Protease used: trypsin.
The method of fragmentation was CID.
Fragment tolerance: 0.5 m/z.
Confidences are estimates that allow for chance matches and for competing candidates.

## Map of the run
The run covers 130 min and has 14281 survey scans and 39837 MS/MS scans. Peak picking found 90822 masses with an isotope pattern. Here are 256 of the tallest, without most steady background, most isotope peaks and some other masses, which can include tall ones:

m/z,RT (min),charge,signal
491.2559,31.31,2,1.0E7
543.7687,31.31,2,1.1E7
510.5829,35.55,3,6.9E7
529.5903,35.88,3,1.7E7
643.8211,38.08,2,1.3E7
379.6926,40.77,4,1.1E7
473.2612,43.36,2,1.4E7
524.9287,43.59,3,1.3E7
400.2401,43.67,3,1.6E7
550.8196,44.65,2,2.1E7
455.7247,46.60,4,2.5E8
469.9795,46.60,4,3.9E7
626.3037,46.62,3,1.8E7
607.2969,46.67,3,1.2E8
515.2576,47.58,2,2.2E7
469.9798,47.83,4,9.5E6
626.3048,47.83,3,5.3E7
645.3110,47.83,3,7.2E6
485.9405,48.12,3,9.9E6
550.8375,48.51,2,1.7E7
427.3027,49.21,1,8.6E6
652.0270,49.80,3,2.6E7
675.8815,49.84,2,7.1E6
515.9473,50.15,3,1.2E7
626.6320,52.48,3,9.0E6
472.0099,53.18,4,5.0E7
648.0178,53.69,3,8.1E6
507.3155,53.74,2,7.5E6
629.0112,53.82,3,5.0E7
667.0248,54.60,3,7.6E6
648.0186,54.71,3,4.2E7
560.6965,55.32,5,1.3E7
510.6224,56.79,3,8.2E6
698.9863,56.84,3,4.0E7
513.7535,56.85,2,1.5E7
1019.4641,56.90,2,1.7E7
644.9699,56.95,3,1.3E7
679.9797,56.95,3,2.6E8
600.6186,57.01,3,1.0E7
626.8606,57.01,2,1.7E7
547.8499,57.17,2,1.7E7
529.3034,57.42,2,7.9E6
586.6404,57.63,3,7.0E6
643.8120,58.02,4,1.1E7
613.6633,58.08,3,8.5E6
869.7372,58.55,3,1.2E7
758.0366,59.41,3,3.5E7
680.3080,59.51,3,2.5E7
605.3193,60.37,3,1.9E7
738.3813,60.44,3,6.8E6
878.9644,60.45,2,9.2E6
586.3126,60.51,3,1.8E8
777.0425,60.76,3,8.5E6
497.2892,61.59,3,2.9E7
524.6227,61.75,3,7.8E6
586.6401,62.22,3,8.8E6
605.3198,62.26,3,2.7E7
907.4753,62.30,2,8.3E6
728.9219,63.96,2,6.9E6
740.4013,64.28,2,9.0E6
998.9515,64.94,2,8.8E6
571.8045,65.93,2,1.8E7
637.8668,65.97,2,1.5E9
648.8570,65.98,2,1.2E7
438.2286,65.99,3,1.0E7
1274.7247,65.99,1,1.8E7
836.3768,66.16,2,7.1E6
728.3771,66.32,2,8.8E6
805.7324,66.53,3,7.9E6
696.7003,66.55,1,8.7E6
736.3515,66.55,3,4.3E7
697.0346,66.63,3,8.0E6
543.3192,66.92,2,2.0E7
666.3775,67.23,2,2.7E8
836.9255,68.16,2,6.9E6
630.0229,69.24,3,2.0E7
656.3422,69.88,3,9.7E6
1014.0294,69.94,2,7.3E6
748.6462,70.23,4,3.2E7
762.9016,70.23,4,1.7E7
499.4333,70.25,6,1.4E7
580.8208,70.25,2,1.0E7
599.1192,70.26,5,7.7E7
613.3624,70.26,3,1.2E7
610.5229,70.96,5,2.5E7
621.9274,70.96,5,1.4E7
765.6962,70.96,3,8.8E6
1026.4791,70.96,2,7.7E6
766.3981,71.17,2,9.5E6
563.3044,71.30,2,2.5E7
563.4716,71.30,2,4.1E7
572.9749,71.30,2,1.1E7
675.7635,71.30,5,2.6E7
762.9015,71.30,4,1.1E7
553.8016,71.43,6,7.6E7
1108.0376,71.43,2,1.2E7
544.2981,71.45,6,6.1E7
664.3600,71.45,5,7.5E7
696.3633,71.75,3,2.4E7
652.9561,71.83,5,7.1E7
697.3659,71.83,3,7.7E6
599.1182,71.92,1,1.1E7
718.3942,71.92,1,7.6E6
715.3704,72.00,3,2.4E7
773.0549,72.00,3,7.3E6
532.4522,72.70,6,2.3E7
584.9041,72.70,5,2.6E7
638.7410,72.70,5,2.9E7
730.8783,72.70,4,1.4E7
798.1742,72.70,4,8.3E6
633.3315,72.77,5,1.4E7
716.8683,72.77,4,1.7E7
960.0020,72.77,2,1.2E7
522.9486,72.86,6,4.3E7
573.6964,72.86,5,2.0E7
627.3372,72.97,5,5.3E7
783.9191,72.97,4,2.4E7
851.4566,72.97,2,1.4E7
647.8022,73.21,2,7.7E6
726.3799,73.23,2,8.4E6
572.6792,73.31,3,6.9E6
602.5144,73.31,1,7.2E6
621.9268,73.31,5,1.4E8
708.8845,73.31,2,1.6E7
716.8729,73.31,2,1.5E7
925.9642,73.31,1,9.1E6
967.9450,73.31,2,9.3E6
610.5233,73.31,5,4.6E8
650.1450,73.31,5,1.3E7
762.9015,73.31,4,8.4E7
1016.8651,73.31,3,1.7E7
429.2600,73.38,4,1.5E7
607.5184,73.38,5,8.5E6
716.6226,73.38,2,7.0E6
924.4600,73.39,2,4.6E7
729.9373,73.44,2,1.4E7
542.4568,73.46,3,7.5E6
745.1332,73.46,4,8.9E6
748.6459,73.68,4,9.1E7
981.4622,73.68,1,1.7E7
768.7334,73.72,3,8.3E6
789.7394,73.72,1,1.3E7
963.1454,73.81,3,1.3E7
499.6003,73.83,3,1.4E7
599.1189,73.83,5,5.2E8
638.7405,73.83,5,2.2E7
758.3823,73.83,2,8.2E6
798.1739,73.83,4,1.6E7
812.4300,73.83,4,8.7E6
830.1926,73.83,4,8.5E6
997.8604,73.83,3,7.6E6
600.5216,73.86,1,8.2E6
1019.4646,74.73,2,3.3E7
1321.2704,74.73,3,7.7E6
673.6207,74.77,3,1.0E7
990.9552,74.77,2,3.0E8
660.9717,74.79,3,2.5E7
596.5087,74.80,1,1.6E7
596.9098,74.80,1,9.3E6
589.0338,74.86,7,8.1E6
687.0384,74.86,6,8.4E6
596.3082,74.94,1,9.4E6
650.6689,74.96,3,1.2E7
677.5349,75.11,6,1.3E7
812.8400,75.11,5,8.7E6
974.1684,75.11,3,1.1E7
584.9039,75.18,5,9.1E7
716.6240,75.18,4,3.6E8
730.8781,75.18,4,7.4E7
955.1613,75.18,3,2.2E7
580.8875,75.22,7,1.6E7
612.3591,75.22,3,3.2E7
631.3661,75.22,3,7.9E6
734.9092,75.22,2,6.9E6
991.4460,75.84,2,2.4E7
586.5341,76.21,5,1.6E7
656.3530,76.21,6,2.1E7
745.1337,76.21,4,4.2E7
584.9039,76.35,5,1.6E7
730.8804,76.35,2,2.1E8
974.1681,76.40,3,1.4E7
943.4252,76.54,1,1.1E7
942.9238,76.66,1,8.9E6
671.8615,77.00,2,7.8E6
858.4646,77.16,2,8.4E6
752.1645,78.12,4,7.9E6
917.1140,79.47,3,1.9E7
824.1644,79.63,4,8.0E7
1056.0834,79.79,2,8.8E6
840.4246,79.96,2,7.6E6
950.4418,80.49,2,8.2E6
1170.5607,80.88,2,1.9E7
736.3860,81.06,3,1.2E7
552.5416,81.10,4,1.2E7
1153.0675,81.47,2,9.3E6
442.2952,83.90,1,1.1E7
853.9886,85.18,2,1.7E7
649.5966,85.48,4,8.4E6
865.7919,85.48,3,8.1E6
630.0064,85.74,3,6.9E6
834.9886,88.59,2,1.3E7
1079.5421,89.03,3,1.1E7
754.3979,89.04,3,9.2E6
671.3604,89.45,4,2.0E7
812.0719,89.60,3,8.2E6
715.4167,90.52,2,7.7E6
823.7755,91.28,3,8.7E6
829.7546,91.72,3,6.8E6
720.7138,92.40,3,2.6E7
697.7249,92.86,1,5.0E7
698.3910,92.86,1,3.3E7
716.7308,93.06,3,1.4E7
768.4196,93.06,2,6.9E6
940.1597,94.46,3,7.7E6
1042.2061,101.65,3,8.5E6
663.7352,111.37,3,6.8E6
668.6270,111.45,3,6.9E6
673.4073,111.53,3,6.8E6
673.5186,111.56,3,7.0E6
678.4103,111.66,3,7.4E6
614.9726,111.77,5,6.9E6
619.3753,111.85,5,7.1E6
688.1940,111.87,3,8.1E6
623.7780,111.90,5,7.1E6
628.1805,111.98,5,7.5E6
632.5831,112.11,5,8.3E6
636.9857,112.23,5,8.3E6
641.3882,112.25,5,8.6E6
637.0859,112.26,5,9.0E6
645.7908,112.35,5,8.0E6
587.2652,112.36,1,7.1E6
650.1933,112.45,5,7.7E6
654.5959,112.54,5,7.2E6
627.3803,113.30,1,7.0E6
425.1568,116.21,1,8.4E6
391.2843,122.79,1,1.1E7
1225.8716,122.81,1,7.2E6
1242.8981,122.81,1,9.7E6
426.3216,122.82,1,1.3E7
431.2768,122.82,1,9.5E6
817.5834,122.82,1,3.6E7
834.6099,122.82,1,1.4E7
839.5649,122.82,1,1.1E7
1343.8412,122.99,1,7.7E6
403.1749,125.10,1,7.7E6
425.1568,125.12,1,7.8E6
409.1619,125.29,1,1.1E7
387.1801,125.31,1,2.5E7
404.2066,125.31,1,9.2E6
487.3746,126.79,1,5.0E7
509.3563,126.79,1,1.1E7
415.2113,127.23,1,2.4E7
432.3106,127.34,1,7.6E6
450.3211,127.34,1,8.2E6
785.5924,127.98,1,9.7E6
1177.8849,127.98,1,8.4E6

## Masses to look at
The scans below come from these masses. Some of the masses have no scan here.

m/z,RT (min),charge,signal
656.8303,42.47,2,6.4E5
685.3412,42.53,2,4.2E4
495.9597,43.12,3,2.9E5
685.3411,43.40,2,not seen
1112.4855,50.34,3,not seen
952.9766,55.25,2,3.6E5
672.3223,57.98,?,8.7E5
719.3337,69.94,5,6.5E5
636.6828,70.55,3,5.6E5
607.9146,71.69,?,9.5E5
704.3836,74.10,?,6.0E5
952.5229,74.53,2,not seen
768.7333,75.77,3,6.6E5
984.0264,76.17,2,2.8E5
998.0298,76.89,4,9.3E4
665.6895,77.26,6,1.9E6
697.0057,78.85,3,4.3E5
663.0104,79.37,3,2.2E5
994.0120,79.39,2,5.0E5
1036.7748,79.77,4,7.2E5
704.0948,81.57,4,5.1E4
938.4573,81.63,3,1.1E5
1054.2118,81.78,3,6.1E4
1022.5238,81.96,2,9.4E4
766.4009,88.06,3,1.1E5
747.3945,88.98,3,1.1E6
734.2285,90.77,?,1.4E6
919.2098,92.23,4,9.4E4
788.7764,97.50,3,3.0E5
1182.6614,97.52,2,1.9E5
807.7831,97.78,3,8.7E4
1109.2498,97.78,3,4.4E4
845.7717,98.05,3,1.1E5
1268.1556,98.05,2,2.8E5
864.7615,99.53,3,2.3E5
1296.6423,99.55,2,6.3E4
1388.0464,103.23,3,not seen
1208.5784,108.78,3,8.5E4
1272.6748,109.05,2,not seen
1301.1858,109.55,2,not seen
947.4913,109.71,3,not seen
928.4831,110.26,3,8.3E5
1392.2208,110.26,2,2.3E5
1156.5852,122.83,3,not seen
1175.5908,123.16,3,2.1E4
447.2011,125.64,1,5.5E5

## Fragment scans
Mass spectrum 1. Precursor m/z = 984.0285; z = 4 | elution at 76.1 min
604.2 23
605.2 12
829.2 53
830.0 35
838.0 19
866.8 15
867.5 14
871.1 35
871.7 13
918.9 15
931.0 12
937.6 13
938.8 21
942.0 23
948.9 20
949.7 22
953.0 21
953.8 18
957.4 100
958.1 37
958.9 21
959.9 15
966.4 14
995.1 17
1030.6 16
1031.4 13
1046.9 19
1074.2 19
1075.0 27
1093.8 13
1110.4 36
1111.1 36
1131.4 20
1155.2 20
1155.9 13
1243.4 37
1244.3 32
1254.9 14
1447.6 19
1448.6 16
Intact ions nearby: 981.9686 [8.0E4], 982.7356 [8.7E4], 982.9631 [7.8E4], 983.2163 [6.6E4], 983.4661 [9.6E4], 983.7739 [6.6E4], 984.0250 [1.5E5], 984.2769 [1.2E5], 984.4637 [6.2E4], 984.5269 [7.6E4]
Fragment matches:
ion	m/z
y_5	604.2
y_16²⁺	938.8
y_17²⁺	995.1
y_18²⁺	1030.6
y_19²⁺	1074.2
y_23²⁺	1243.4
y_23³⁺	829.2
y_33³⁺	1155.2
b_15	1447.6
b_33³⁺	1110.4
y_36³⁺ or b_26²⁺	1254.9
y_5 13C	605.2
b_15 13C	1448.6
Candidate: VADALANAAGHLDDLPGALSALSDLHAHKLRVDPVNFK with an M+1 precursor
Est. probability: 0.85
Alternatives: other (confidence 0.15)

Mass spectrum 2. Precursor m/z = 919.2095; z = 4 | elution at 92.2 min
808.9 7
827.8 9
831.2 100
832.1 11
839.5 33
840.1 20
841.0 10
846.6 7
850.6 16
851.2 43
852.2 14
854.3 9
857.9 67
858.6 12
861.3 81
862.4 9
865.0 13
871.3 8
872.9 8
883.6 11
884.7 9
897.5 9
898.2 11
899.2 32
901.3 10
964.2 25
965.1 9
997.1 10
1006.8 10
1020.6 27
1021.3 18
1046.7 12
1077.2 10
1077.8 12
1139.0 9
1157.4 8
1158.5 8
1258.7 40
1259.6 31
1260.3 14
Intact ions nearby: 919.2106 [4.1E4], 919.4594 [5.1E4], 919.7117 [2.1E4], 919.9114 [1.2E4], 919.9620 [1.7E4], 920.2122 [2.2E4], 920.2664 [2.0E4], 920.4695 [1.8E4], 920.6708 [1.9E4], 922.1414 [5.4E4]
Fragment matches: no ion series assigned
Candidate: unknown

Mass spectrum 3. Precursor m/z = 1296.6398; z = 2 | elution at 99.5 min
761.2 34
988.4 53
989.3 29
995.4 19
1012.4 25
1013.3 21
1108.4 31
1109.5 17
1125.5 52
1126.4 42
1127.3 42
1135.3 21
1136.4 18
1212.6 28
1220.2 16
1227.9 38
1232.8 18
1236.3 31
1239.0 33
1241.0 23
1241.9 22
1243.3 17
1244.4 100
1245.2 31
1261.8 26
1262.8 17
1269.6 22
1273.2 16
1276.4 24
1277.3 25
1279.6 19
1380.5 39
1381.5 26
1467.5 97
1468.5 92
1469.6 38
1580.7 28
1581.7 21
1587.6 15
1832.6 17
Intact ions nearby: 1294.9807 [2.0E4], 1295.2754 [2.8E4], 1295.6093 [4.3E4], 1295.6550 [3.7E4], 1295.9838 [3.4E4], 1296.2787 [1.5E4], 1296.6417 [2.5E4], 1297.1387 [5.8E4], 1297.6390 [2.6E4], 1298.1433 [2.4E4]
Fragment matches:
ion	m/z
y_6	761.2
y_8	988.4
y_9	1135.3
y_10	1236.3
y_12	1380.5
y_13	1467.5
y_14	1580.7
y_22²⁺	1239.0
b_9	1012.4
b_10	1125.5
b_11	1212.6
b_9-NH3	995.4
b_10-NH3	1108.4
b_15-NH3	1587.6
y_8 13C	989.3
b_10-NH3 13C	1109.5
b_10 13C	1126.4
y_9 13C	1136.4
y_12 13C	1381.5
y_13 13C	1468.5
y_14 13C	1581.7
Candidate: DLNDLAQELISSGTFNIDQIEEK
Est. probability: 0.90

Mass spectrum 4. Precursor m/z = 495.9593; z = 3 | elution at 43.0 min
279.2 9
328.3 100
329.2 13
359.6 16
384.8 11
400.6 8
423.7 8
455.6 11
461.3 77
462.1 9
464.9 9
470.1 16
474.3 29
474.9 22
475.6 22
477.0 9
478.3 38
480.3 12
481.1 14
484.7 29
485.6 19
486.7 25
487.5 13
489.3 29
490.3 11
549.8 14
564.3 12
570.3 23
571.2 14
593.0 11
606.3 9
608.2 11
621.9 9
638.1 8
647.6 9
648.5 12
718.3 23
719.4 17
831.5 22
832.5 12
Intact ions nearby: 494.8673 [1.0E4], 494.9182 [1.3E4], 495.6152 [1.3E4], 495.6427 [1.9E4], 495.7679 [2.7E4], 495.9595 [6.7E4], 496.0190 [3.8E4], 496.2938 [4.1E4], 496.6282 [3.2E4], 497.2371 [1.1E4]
Fragment matches:
ion	m/z
y_4	474.3
y_6	718.3
y_6²⁺	359.6
y_7	831.5
b_5²⁺	328.3
b_6²⁺	384.8
y_7 13C	832.5
Candidate: [+57.0215]-LRRGDLPFVVTR
Est. probability: 0.30
Alternatives: other (confidence 0.70)

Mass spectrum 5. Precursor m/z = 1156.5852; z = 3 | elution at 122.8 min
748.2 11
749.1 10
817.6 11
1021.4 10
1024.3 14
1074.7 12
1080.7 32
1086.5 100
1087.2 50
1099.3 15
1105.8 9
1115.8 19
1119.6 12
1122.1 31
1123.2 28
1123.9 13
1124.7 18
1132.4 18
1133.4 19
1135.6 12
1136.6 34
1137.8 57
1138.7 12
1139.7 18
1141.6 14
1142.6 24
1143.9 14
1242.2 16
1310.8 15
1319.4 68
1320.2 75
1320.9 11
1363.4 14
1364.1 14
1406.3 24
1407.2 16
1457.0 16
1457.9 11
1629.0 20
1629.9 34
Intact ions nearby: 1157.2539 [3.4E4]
Fragment matches:
ion	m/z
y_22²⁺	1242.2
y_24²⁺	1319.4
y_26²⁺	1406.3
y_27²⁺	1457.0
y_30²⁺	1629.0
y_30³⁺	1086.5
b_20²⁺	1080.7
y_18²⁺ or b_19²⁺	1024.3
Candidate: PNPSC[+57.0215]TSSPGPLPEEIRNLLADVETFVADTLK
Est. probability: 0.90

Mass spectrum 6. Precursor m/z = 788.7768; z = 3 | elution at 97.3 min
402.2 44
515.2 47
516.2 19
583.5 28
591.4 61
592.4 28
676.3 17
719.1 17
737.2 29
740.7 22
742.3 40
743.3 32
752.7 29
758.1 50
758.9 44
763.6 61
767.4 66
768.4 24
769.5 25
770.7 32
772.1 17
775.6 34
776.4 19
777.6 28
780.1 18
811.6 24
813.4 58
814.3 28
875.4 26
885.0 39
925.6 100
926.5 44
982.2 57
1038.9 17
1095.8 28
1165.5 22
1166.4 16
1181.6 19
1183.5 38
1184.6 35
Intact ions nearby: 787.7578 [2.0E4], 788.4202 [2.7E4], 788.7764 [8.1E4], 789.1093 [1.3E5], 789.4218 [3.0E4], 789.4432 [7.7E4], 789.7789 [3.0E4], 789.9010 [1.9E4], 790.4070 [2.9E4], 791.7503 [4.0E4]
Fragment matches:
ion	m/z
y_3	402.2
y_4	515.2
y_6	742.3
y_7	813.4
y_11	1181.6
y_11²⁺	591.4
b_11	1183.5
b_13²⁺	676.3
b_16²⁺	811.6
b_18²⁺	925.6
b_19²⁺	982.2
b_20²⁺	1038.9
b_21²⁺	1095.8
b_7-H2O	737.2
b_11-H2O	1165.5
b_15-H2O²⁺	767.4
y_4 13C	516.2
y_7 13C	814.3
b_11-H2O 13C	1166.4
b_11 13C	1184.6
Candidate: LSLPDNDLTTLPASIANLINLR
Est. probability: 0.90

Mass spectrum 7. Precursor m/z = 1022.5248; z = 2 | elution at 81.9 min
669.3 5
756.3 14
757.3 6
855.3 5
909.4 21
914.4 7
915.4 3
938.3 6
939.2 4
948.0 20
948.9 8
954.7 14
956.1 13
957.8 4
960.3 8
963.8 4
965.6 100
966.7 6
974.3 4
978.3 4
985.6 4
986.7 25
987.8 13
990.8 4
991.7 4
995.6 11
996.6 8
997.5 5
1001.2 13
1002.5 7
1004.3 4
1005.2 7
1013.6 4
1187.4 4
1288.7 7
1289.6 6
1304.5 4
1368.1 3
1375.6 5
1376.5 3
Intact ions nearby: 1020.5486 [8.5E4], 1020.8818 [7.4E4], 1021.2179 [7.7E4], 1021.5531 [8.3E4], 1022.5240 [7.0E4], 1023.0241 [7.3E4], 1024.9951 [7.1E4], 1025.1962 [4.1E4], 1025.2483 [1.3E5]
Fragment matches:
ion	m/z
y_6	756.3
y_8	914.4
y_11	1304.5
y_12	1375.6
b_6	669.3
b_8	855.3
b_9	1002.5
b_11	1187.4
b_12	1288.7
prec-H2O²⁺	1013.6
y_6 13C	757.3
y_8 13C	915.4
b_12 13C	1289.6
y_12 13C	1376.5
Candidate: [+57.0215]-SVQALIADFQGTPTFTYK
Est. probability: 0.40
Alternatives: other (confidence 0.60)

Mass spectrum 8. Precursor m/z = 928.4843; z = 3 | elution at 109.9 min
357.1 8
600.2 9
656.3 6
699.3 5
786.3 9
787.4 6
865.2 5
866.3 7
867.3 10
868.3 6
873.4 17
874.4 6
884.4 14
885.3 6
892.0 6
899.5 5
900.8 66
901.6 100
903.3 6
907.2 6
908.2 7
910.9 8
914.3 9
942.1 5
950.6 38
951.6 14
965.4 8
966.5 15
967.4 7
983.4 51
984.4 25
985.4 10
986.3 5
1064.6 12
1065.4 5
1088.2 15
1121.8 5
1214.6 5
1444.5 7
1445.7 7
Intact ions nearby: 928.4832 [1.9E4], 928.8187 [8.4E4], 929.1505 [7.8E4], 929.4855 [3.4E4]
Fragment matches:
ion	m/z
y_3	357.1
y_5	600.2
y_6	699.3
y_7	786.3
y_8	873.4
y_11	1214.6
y_16²⁺	900.8
y_17²⁺	950.6
y_19²⁺	1064.6
b_6	656.3
b_8	884.4
b_9	983.4
b_16²⁺	899.5
y_16-H2O²⁺	892.0
b_8-H2O	866.3
b_8-NH3	867.3
b_9-H2O	965.4
b_9-NH3	966.5
y_7 13C	787.4
b_8-NH3 13C	868.3
y_8 13C	874.4
b_8 13C	885.3
b_9-NH3 13C	967.4
b_9 13C	984.4
Candidate: NLSDLIDLVPSLC[+57.0215]EDLLSSVDQPLK
Est. probability: 0.90

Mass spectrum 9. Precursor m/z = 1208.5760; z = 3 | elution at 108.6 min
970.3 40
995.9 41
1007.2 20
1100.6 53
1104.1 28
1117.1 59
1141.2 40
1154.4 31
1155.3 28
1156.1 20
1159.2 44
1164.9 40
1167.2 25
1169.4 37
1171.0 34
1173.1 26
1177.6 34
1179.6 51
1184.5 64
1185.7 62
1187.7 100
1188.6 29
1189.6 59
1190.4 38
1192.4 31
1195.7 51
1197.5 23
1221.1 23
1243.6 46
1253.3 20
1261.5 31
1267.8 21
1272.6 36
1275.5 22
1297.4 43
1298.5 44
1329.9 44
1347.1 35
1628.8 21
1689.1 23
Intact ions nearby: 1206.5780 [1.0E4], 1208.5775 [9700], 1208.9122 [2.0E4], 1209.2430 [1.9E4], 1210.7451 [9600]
Fragment matches:
ion	m/z
y_10	1184.5
y_11	1297.4
y_20²⁺	1177.6
y_22²⁺	1298.5
b_21²⁺	1221.1
b_29²⁺	1689.1
y_19-H2O²⁺	1104.1
Candidate: IIDLEEAEDEIEDIQ[+0.9840]QEITVLSQC[+57.0215]DSPYVTK
Est. probability: 0.20
Alternatives: IIDLEEAEDEIEDIQQ[+0.9840]EITVLSQC[+57.0215]DSPYVTK (confidence 0.15); IIDLEEAEDEIEDIQQEITVLSQC[+57.0215]DSPYVTK with an M+1 precursor (confidence 0.05); IIDLEEAEDEIEDIQQEITVLSQ[+0.9840]C[+57.0215]DSPYVTK (confidence 0.05); other (confidence 0.55)

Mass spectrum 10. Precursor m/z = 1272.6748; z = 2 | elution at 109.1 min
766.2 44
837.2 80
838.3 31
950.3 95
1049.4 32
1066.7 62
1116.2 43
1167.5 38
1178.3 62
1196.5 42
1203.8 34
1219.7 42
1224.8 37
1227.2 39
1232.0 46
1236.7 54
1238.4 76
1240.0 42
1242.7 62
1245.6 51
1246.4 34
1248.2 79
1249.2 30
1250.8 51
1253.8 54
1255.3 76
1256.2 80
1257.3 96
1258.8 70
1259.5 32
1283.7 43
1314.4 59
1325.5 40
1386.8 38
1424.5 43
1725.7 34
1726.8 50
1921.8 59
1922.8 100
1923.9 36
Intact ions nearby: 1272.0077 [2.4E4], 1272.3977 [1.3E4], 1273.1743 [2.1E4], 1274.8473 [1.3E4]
Fragment matches:
ion	m/z
y_7	766.2
y_8	837.2
y_9	950.3
y_10	1049.4
y_11	1196.5
y_12	1325.5
y_13	1424.5
y_16	1725.7
y_18	1921.8
y_20²⁺	1066.7
y_21²⁺	1116.2
b_12	1219.7
y_8 13C	838.3
Candidate: AQNVPLPVSTLVEFVIAATDC[+57.0215]TAK
Est. probability: 0.99

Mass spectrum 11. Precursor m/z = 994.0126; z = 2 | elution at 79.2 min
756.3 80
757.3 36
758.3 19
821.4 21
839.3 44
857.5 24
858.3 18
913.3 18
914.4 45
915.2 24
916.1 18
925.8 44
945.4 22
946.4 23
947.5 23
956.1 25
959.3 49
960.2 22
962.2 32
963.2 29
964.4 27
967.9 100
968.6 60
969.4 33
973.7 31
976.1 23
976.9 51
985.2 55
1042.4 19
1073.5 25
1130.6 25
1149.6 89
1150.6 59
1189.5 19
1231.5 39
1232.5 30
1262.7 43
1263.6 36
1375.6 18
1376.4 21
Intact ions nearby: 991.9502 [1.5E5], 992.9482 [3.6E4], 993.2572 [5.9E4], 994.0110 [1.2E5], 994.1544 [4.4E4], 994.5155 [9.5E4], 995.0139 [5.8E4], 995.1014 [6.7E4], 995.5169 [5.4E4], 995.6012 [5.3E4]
Fragment matches:
ion	m/z
y_6	756.3
y_7	857.5
y_8	914.4
y_9	1042.4
y_10	1189.5
y_12	1375.6
b_9	945.4
b_10	1073.5
b_11	1130.6
b_12	1231.5
prec-H2O²⁺	985.2
y_6 13C	757.3
y_8 13C	915.2
b_12 13C	1232.5
Candidate: SVQALIADFQGTPTFTYK
Est. probability: 0.90

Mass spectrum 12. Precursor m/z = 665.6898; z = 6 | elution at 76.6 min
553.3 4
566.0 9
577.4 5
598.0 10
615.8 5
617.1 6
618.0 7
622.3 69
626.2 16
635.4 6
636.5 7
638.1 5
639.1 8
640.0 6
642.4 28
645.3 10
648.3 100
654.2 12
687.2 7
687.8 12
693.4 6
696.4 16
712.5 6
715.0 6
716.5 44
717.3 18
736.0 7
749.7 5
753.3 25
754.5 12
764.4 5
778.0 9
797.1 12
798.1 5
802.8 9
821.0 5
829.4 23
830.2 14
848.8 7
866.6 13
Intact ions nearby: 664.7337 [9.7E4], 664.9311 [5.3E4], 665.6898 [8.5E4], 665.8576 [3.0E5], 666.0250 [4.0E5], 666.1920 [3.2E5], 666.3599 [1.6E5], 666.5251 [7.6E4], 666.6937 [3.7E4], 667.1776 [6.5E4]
Fragment matches: no ion series assigned
Candidate: no reliable match

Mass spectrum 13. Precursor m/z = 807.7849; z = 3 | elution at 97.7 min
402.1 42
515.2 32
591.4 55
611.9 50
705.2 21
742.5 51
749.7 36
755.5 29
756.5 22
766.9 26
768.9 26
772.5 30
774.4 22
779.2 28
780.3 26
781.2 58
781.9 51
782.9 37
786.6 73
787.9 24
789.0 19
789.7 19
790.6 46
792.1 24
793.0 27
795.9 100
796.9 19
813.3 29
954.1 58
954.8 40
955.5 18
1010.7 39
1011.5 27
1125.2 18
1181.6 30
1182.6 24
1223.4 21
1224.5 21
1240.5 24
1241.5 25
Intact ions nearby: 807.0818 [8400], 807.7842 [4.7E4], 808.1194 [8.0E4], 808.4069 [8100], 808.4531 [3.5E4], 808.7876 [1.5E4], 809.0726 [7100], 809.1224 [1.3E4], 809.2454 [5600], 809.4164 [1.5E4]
Fragment matches:
ion	m/z
y_3	402.1
y_4	515.2
y_6	742.5
y_7	813.3
y_11	1181.6
y_11²⁺	591.4
b_11	1240.5
b_13²⁺	705.2
b_18²⁺	954.1
b_19²⁺	1010.7
b_11-H2O²⁺	611.9
b_15-H2O²⁺	795.9
y_11 13C	1182.6
Candidate: [+57.0215]-LSLPDNDLTTLPASIANLINLR
Est. probability: 0.30
Alternatives: other (confidence 0.70)

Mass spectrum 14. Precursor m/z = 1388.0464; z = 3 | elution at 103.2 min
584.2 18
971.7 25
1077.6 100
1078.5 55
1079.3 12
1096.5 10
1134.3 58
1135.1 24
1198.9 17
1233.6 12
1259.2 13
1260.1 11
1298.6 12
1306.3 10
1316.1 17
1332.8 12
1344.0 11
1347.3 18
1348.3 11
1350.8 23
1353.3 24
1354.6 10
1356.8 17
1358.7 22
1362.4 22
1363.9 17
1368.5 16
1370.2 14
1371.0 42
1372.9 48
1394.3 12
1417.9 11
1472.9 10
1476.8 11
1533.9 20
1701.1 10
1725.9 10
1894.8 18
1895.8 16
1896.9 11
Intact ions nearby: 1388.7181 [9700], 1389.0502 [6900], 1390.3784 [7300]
Fragment matches:
ion	m/z
y_5	584.2
y_17²⁺	971.7
y_19²⁺	1077.6
y_20²⁺	1134.3
y_22²⁺	1233.6
y_23²⁺	1298.6
y_26²⁺	1476.8
b_10	1096.5
b_24²⁺	1316.1
b_25²⁺	1372.9
b_31²⁺	1725.9
b_17 or b_34²⁺	1894.8
Candidate: DVLVTQLLDVLNNEEAQLPDPAIEDQGQEYVQPILNK with an M+1 precursor
Est. probability: 0.40
Alternatives: DVLVTQLLDVLN[+0.9840]NEEAQLPDPAIEDQGQEYVQPILNK (confidence 0.20); DVLVTQLLDVLNN[+0.9840]EEAQLPDPAIEDQGQEYVQPILNK (confidence 0.15); DVLVTQLLDVLNNEEAQ[+0.9840]LPDPAIEDQGQEYVQPILNK (confidence 0.10); other (confidence 0.15)

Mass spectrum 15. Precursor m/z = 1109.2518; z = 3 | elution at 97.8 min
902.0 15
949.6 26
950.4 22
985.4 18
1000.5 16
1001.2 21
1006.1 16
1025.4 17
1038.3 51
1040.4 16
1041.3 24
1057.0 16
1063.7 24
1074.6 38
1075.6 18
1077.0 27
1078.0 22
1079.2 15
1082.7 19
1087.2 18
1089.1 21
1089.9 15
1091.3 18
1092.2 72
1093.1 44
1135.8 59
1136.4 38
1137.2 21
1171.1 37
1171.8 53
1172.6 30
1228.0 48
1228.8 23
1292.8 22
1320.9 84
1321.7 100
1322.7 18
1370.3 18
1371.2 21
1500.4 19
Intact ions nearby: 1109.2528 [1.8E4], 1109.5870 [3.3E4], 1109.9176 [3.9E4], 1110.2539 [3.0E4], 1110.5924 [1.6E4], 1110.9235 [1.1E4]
Fragment matches:
ion	m/z
y_17²⁺	949.6
y_18²⁺	1006.1
y_19²⁺	1063.7
y_20²⁺	1092.2
y_21²⁺	1135.8
y_22²⁺	1171.1
y_23²⁺	1228.0
y_25²⁺	1320.9
y_26²⁺	1370.3
b_10	985.4
y_29³⁺ or b_20²⁺	1000.5
Candidate: LTLSGDVGELASGDLGLD[+57.0215]DLDAALNNLEVKLK
Est. probability: 0.10
Alternatives: LTLSGDVGELASGDLGLDD[+57.0215]LDAALNNLEVKLK (confidence 0.10); LTLSGDVGELASGDLGLDDLD[+57.0215]AALNNLEVKLK (confidence 0.10); other (confidence 0.70)
The site of the modification is ambiguous.

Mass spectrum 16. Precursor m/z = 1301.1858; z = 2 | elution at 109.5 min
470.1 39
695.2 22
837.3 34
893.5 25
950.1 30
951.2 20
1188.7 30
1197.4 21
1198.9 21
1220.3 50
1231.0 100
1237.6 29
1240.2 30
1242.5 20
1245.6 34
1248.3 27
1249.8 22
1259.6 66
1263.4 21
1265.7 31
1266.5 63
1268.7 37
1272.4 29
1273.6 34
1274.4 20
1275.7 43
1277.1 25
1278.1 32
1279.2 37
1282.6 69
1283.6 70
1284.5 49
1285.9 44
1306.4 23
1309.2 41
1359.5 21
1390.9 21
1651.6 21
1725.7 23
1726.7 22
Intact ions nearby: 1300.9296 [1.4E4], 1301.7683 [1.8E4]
Fragment matches:
ion	m/z
y_6	695.2
y_8	837.3
y_9	950.1
y_16	1725.7
y_23²⁺	1237.6
b_4	470.1
y_9 13C	951.2
y_16 13C	1726.7
Candidate: [+57.0215]-AQNVPLPVSTLVEFVIAATDC[+57.0215]TAK
Est. probability: 0.40
Alternatives: other (confidence 0.60)

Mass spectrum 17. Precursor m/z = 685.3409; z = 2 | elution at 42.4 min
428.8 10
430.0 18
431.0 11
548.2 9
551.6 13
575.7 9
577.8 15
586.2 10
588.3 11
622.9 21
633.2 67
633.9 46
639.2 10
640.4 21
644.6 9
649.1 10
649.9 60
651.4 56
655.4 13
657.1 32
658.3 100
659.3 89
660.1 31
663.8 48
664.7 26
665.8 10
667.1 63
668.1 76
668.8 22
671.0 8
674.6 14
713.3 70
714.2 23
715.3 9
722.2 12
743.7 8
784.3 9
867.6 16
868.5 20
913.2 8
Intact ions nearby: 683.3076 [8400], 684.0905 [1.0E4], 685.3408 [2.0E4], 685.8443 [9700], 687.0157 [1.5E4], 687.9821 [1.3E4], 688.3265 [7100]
Fragment matches:
ion	m/z
y_5	713.3
y_6	784.3
y_7	913.2
y_9²⁺	577.8
b_5	586.2
b_6	657.1
b_6-NH3	640.4
y_5 13C	714.2
Candidate: SQLQEAPPE[+57.0215]WK
Est. probability: 0.35
Alternatives: other (confidence 0.65)

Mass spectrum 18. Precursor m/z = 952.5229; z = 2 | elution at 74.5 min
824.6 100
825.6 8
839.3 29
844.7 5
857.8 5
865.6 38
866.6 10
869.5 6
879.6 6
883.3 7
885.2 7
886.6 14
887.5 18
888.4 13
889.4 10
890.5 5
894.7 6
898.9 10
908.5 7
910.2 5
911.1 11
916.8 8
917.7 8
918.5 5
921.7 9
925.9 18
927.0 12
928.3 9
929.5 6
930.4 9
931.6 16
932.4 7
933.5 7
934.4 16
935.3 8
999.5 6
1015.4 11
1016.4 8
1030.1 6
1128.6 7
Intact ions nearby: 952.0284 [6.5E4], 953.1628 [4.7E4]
Fragment matches: no ion series assigned
Candidate: GIQDVYVLSEQ[+0.9840]QGLLLK
Est. probability: 0.10
Alternatives: GIQ[+0.9840]DVYVLSEQQGLLLK (confidence 0.10); GIQDVYVLSEQQ[+0.9840]GLLLK (confidence 0.10); other (confidence 0.70)
The site of the modification is ambiguous.

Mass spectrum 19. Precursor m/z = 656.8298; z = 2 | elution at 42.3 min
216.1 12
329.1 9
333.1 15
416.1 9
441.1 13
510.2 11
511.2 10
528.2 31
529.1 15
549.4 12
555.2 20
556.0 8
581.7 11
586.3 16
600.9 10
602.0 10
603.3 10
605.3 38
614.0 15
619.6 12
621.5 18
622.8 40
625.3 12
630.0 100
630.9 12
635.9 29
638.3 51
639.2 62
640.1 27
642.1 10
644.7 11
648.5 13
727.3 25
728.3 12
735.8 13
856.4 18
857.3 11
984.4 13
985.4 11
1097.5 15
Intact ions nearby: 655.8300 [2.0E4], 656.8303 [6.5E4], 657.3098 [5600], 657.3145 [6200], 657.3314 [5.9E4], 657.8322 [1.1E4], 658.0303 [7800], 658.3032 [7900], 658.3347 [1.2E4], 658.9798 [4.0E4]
Fragment matches:
ion	m/z
y_2	333.1
y_6	727.3
y_7	856.4
y_8	984.4
y_9	1097.5
y_9²⁺	549.4
b_2	216.1
b_3	329.1
b_5	586.3
y_5-H2O	638.3
b_6-H2O or y_5-NH3	639.2
y_6 13C	728.3
y_7 13C	857.3
Candidate: SQLQEAPPEWK
Est. probability: 0.99

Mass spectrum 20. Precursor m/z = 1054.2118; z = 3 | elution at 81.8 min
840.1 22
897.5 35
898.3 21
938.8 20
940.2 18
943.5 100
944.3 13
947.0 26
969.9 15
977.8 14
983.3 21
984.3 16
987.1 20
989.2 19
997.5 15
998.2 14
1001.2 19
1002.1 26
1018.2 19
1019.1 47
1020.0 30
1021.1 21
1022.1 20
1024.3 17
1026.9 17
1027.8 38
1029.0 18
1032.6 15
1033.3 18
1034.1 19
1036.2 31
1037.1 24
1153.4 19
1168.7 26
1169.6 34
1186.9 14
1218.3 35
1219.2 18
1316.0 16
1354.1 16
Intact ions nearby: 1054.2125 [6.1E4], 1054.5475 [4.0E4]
Fragment matches:
ion	m/z
y_8	940.2
y_16²⁺	840.1
y_17²⁺	897.5
y_18²⁺	947.0
y_19²⁺	997.5
y_22²⁺	1168.7
y_23²⁺	1218.3
y_26²⁺	1354.1
Candidate: VIQLGTLVDNLTVDPATGDILAGC[+57.0215]HPNPMK with an M+1 precursor
Est. probability: 0.85
Alternatives: other (confidence 0.15)

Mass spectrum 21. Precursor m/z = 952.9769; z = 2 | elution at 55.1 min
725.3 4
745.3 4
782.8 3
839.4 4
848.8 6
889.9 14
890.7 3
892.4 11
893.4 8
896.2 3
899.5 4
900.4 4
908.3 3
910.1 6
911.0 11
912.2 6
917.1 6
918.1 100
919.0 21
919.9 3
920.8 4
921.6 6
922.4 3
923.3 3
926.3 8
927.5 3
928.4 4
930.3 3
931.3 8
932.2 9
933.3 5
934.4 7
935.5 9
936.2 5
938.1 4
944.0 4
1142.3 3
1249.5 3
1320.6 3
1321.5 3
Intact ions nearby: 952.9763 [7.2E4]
Fragment matches: no ion series assigned
Candidate: none found

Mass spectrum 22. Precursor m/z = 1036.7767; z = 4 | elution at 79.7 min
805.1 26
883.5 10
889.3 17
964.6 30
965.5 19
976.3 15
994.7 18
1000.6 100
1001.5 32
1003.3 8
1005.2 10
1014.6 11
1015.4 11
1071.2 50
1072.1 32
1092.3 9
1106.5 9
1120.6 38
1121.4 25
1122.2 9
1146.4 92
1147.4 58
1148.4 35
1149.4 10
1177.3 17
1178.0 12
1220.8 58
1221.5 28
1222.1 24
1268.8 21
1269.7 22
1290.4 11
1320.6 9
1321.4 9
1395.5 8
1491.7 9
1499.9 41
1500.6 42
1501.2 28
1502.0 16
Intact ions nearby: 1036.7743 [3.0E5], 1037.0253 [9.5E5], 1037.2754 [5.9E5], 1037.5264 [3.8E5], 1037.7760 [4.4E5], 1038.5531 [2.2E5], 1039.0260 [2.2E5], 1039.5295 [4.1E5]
Fragment matches:
ion	m/z
y_15²⁺	805.1
y_17²⁺	964.6
y_19²⁺	1071.2
y_20²⁺	1120.6
y_21²⁺	1177.3
y_22²⁺	1220.8
y_24²⁺	1320.6
y_27²⁺	1499.9
y_27³⁺	1000.6
b_7	889.3
b_8	976.3
b_10	1146.4
b_22²⁺	1268.8
b_25²⁺	1395.5
b_10 13C	1147.4
Candidate: C[+57.0215]RC[+57.0215]TN[-17.0265]TISGIPFNSISLVNVYRPGVHC[+57.0215]ADVEVIATLK
Est. probability: 0.35
Alternatives: other (confidence 0.65)

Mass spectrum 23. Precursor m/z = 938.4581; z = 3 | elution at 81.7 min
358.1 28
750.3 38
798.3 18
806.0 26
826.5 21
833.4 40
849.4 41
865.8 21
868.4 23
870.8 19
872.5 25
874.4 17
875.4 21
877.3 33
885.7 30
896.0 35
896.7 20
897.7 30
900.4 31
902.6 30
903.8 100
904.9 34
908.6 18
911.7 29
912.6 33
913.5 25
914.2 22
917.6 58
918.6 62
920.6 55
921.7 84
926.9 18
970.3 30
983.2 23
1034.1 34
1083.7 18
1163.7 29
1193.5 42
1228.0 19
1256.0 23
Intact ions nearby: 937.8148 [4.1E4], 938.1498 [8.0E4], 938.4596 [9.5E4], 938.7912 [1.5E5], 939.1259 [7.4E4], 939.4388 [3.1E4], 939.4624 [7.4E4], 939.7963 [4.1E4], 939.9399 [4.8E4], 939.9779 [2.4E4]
Fragment matches:
ion	m/z
y_6	750.3
y_7	849.4
y_20²⁺	1193.5
y_21³⁺	833.4
y_23³⁺	900.4
b_8	872.5
b_17²⁺	983.2
b_22²⁺	1256.0
Candidate: DSIISEINRLQQEATEHVTESEER
Est. probability: 0.90

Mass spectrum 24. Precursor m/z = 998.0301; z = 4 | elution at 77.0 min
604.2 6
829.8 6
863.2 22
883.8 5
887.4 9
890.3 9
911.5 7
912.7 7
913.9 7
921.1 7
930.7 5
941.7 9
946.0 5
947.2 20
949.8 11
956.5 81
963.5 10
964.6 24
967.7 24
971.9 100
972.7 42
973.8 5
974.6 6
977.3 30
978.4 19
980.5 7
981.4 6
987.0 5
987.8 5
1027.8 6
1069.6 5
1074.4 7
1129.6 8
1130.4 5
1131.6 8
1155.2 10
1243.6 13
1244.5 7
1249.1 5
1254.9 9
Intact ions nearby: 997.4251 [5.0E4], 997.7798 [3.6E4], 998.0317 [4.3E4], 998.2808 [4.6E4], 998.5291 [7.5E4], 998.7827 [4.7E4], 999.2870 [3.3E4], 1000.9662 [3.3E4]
Fragment matches: no ion series assigned
Candidate: no reliable match

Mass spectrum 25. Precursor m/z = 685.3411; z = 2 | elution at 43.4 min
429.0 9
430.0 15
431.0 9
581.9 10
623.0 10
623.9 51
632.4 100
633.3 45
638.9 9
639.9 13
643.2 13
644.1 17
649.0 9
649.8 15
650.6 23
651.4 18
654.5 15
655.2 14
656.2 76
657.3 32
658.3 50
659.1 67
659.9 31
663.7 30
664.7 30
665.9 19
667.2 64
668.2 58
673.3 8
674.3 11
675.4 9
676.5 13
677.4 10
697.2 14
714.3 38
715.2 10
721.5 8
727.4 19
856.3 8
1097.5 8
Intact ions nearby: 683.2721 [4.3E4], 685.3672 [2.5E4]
Fragment matches:
ion	m/z
y_5	656.2
y_6	727.4
y_7	856.3
y_9	1097.5
b_5	643.2
b_6	714.3
prec-H2O²⁺	676.5
y_5 13C	657.3
b_6 13C	715.2
Candidate: [+57.0215]-SQLQEAPPEWK
Est. probability: 0.35
Alternatives: other (confidence 0.65)

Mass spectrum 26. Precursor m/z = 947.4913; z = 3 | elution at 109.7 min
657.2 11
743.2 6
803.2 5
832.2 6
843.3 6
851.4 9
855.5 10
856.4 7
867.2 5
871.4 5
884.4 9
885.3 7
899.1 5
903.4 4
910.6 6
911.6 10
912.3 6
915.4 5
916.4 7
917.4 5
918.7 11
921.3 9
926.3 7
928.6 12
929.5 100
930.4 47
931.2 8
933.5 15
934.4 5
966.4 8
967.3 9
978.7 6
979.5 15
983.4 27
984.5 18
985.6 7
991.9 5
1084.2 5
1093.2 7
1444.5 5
Fragment matches:
ion	m/z
y_5	657.2
y_7	843.3
y_16²⁺	929.5
y_17²⁺	979.5
b_8	884.4
b_9	983.4
b_9-NH3	966.4
b_8 13C	885.3
b_9 13C	984.5
Candidate: NLSDLIDLVPSLC[+57.0215]EDLLSSVD[+57.0215]QPLK
Est. probability: 0.25
Alternatives: NLSDLIDLVPSLC[+57.0215]ED[+57.0215]LLSSVDQPLK (confidence 0.05); other (confidence 0.70)
The site of the modification is ambiguous.

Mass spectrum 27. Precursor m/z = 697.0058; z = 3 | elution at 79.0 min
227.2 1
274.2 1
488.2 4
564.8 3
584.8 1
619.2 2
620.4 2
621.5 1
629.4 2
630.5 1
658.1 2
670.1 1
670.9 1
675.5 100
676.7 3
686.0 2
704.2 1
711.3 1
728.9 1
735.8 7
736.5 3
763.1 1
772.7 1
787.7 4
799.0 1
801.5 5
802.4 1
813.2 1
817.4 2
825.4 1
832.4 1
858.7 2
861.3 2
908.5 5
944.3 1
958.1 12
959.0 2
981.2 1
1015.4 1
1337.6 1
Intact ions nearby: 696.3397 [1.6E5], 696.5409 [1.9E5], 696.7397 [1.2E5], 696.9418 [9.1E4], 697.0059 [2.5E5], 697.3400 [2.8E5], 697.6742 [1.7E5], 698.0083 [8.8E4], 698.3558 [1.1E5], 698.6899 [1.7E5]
Fragment matches:
ion	m/z
y_4	488.2
y_5	619.2
y_14²⁺	787.7
b_9	1015.4
b_10²⁺	564.8
b_11²⁺	629.4
b_13²⁺	735.8
b_14²⁺	801.5
b_15²⁺	858.7
b_16²⁺	908.5
b_17²⁺	958.1
Candidate: [+57.0215]-GHYTEGAELIENVMDVVR
Est. probability: 0.50
Alternatives: GH[+57.0215]YTEGAELIENVMDVVR (confidence 0.20); other (confidence 0.30)
The site of the modification is ambiguous.

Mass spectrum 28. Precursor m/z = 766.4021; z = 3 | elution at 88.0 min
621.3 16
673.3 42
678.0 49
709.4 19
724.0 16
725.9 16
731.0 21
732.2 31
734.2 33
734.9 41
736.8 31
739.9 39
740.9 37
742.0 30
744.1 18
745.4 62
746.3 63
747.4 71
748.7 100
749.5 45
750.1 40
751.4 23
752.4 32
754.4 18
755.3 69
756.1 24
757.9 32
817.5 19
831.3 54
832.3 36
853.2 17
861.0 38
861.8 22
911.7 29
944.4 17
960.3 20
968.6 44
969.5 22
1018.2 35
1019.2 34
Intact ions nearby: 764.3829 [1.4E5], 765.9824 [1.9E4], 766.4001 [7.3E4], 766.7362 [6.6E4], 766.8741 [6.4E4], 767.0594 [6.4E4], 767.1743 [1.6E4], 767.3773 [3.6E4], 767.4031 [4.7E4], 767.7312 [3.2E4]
Fragment matches:
ion	m/z
y_15²⁺	861.0
y_16²⁺	911.7
y_17²⁺	968.6
y_18²⁺	1018.2
b_9-H2O	944.4
y_14²⁺ or b_8-NH3	817.5
Candidate: FDVNTSAVQVLIEH[+57.0215]IGNLDR
Est. probability: 0.20
Alternatives: FDVNTSAVQVLIEHIGNLD[+57.0215]R (confidence 0.10); FDVNTSAVQVLIE[+57.0215]HIGNLDR (confidence 0.05); other (confidence 0.65)
The site of the modification is ambiguous.

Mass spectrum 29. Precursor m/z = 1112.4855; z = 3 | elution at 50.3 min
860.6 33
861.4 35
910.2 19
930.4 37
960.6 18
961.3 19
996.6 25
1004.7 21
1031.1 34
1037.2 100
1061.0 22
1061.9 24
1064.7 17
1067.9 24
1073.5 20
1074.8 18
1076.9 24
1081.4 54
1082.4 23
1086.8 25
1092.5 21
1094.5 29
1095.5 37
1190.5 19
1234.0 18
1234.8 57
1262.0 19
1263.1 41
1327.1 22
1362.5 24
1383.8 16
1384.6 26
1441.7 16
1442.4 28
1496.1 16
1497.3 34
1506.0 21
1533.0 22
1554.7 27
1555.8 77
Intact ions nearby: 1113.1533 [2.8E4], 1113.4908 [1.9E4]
Fragment matches: no ion series assigned
Candidate: unassigned

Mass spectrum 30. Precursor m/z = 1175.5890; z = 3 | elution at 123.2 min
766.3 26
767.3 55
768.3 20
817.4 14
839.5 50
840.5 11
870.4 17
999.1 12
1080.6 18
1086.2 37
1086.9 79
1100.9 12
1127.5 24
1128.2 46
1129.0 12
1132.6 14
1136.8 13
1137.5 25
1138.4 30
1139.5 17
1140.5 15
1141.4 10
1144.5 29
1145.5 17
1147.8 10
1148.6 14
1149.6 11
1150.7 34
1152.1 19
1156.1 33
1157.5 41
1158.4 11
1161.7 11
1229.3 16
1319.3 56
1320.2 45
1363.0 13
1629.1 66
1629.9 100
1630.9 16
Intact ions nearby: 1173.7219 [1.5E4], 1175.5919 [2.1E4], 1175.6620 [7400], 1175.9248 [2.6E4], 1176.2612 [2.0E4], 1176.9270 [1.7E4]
Fragment matches:
ion	m/z
y_20²⁺	1137.5
y_24²⁺	1319.3
y_25²⁺	1363.0
y_30²⁺	1629.1
y_30³⁺	1086.2
b_21²⁺	1144.5
b_8-H2O	870.4
Candidate: [+57.0215]-PNPSC[+57.0215]TSSPGPLPEEIRNLLADVETFVADTLK
Est. probability: 0.40
Alternatives: other (confidence 0.60)

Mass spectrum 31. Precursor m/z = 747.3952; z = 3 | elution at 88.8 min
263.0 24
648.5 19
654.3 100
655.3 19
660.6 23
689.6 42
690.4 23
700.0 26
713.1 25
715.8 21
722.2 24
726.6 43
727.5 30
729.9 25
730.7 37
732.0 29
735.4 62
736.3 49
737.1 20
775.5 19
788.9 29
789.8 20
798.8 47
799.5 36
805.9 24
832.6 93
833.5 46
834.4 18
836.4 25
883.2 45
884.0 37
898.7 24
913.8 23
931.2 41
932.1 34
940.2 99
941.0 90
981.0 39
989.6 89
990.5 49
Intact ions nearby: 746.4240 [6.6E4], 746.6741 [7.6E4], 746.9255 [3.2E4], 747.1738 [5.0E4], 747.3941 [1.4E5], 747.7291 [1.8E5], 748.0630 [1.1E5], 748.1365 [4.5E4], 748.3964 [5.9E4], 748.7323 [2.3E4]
Fragment matches:
ion	m/z
y_14²⁺	788.9
y_15²⁺	832.6
y_16²⁺	883.2
y_17²⁺	940.2
y_18²⁺	989.6
b_2	263.0
b_7	735.4
b_13-H2O²⁺	700.0
Candidate: FDVNTSAVQVLIEHIGNLDR
Est. probability: 0.90

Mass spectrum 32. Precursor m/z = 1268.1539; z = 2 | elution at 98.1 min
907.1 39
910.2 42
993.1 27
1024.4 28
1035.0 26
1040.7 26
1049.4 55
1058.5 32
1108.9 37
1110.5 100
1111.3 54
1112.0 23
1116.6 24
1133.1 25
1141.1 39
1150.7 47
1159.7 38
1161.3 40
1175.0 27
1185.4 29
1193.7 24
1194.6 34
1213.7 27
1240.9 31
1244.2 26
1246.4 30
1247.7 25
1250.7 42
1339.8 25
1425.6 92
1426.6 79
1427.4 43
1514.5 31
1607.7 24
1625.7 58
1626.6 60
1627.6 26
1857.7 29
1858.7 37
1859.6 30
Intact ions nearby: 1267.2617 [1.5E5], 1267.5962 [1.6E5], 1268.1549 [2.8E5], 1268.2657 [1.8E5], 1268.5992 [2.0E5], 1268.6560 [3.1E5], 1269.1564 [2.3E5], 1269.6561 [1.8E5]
Fragment matches:
ion	m/z
y_9	910.2
y_18	1858.7
y_22²⁺	1161.3
b_11	1213.7
b_13	1425.6
b_15	1625.7
b_17	1857.7
b_15-H2O	1607.7
a_11	1185.4
y_11 or y_21²⁺	1110.5
b_13 13C	1426.6
b_15 13C	1626.6
y_18 13C	1859.6
Candidate: LTTPTYGDLNHLVSLTMSGITTSL
Est. probability: 0.90

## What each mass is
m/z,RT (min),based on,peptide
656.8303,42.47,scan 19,SQLQEAPPEWK
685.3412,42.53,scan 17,SQLQEAPPE[+57.0215]WK (only a guess)
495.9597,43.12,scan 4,[+57.0215]-LRRGDLPFVVTR (only a guess)
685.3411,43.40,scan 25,[+57.0215]-SQLQEAPPEWK (only a guess)
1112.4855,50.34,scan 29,no label
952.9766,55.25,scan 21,no label
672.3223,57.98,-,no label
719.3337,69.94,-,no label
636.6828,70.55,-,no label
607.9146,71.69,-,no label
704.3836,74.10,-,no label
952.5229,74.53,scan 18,GIQDVYVLSEQ[+0.9840]QGLLLK (only a guess)
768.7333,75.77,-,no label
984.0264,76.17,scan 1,VADALANAAGHLDDLPGALSALSDLHAHKLRVDPVNFK with an M+1 precursor
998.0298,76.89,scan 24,no label
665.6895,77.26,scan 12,no label
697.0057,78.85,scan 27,[+57.0215]-GHYTEGAELIENVMDVVR (only a guess)
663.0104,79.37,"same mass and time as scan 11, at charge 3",SVQALIADFQGTPTFTYK
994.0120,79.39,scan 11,SVQALIADFQGTPTFTYK
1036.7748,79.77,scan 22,C[+57.0215]RC[+57.0215]TN[-17.0265]TISGIPFNSISLVNVYRPGVHC[+57.0215]ADVEVIATLK (only a guess)
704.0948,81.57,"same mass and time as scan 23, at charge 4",DSIISEINRLQQEATEHVTESEER
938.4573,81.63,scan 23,DSIISEINRLQQEATEHVTESEER
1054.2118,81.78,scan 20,VIQLGTLVDNLTVDPATGDILAGC[+57.0215]HPNPMK with an M+1 precursor
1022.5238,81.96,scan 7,[+57.0215]-SVQALIADFQGTPTFTYK (only a guess)
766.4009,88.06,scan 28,FDVNTSAVQVLIEH[+57.0215]IGNLDR (only a guess)
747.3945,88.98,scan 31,FDVNTSAVQVLIEHIGNLDR
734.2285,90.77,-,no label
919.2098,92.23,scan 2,no label
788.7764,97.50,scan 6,LSLPDNDLTTLPASIANLINLR
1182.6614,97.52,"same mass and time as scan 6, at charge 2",LSLPDNDLTTLPASIANLINLR
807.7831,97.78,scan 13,[+57.0215]-LSLPDNDLTTLPASIANLINLR (only a guess)
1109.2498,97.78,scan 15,LTLSGDVGELASGDLGLD[+57.0215]DLDAALNNLEVKLK (only a guess)
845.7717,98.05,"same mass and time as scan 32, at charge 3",LTTPTYGDLNHLVSLTMSGITTSL
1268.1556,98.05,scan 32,LTTPTYGDLNHLVSLTMSGITTSL
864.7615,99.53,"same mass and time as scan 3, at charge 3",DLNDLAQELISSGTFNIDQIEEK
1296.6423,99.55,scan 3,DLNDLAQELISSGTFNIDQIEEK
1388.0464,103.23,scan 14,DVLVTQLLDVLNNEEAQLPDPAIEDQGQEYVQPILNK with an M+1 precursor (modification uncertain)
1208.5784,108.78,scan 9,IIDLEEAEDEIEDIQ[+0.9840]QEITVLSQC[+57.0215]DSPYVTK (only a guess)
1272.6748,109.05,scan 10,AQNVPLPVSTLVEFVIAATDC[+57.0215]TAK
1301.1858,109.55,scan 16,[+57.0215]-AQNVPLPVSTLVEFVIAATDC[+57.0215]TAK (only a guess)
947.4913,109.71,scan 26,NLSDLIDLVPSLC[+57.0215]EDLLSSVD[+57.0215]QPLK (only a guess)
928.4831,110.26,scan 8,NLSDLIDLVPSLC[+57.0215]EDLLSSVDQPLK
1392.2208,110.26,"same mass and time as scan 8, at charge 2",NLSDLIDLVPSLC[+57.0215]EDLLSSVDQPLK
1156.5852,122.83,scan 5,PNPSC[+57.0215]TSSPGPLPEEIRNLLADVETFVADTLK
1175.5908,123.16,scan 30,[+57.0215]-PNPSC[+57.0215]TSSPGPLPEEIRNLLADVETFVADTLK (only a guess)
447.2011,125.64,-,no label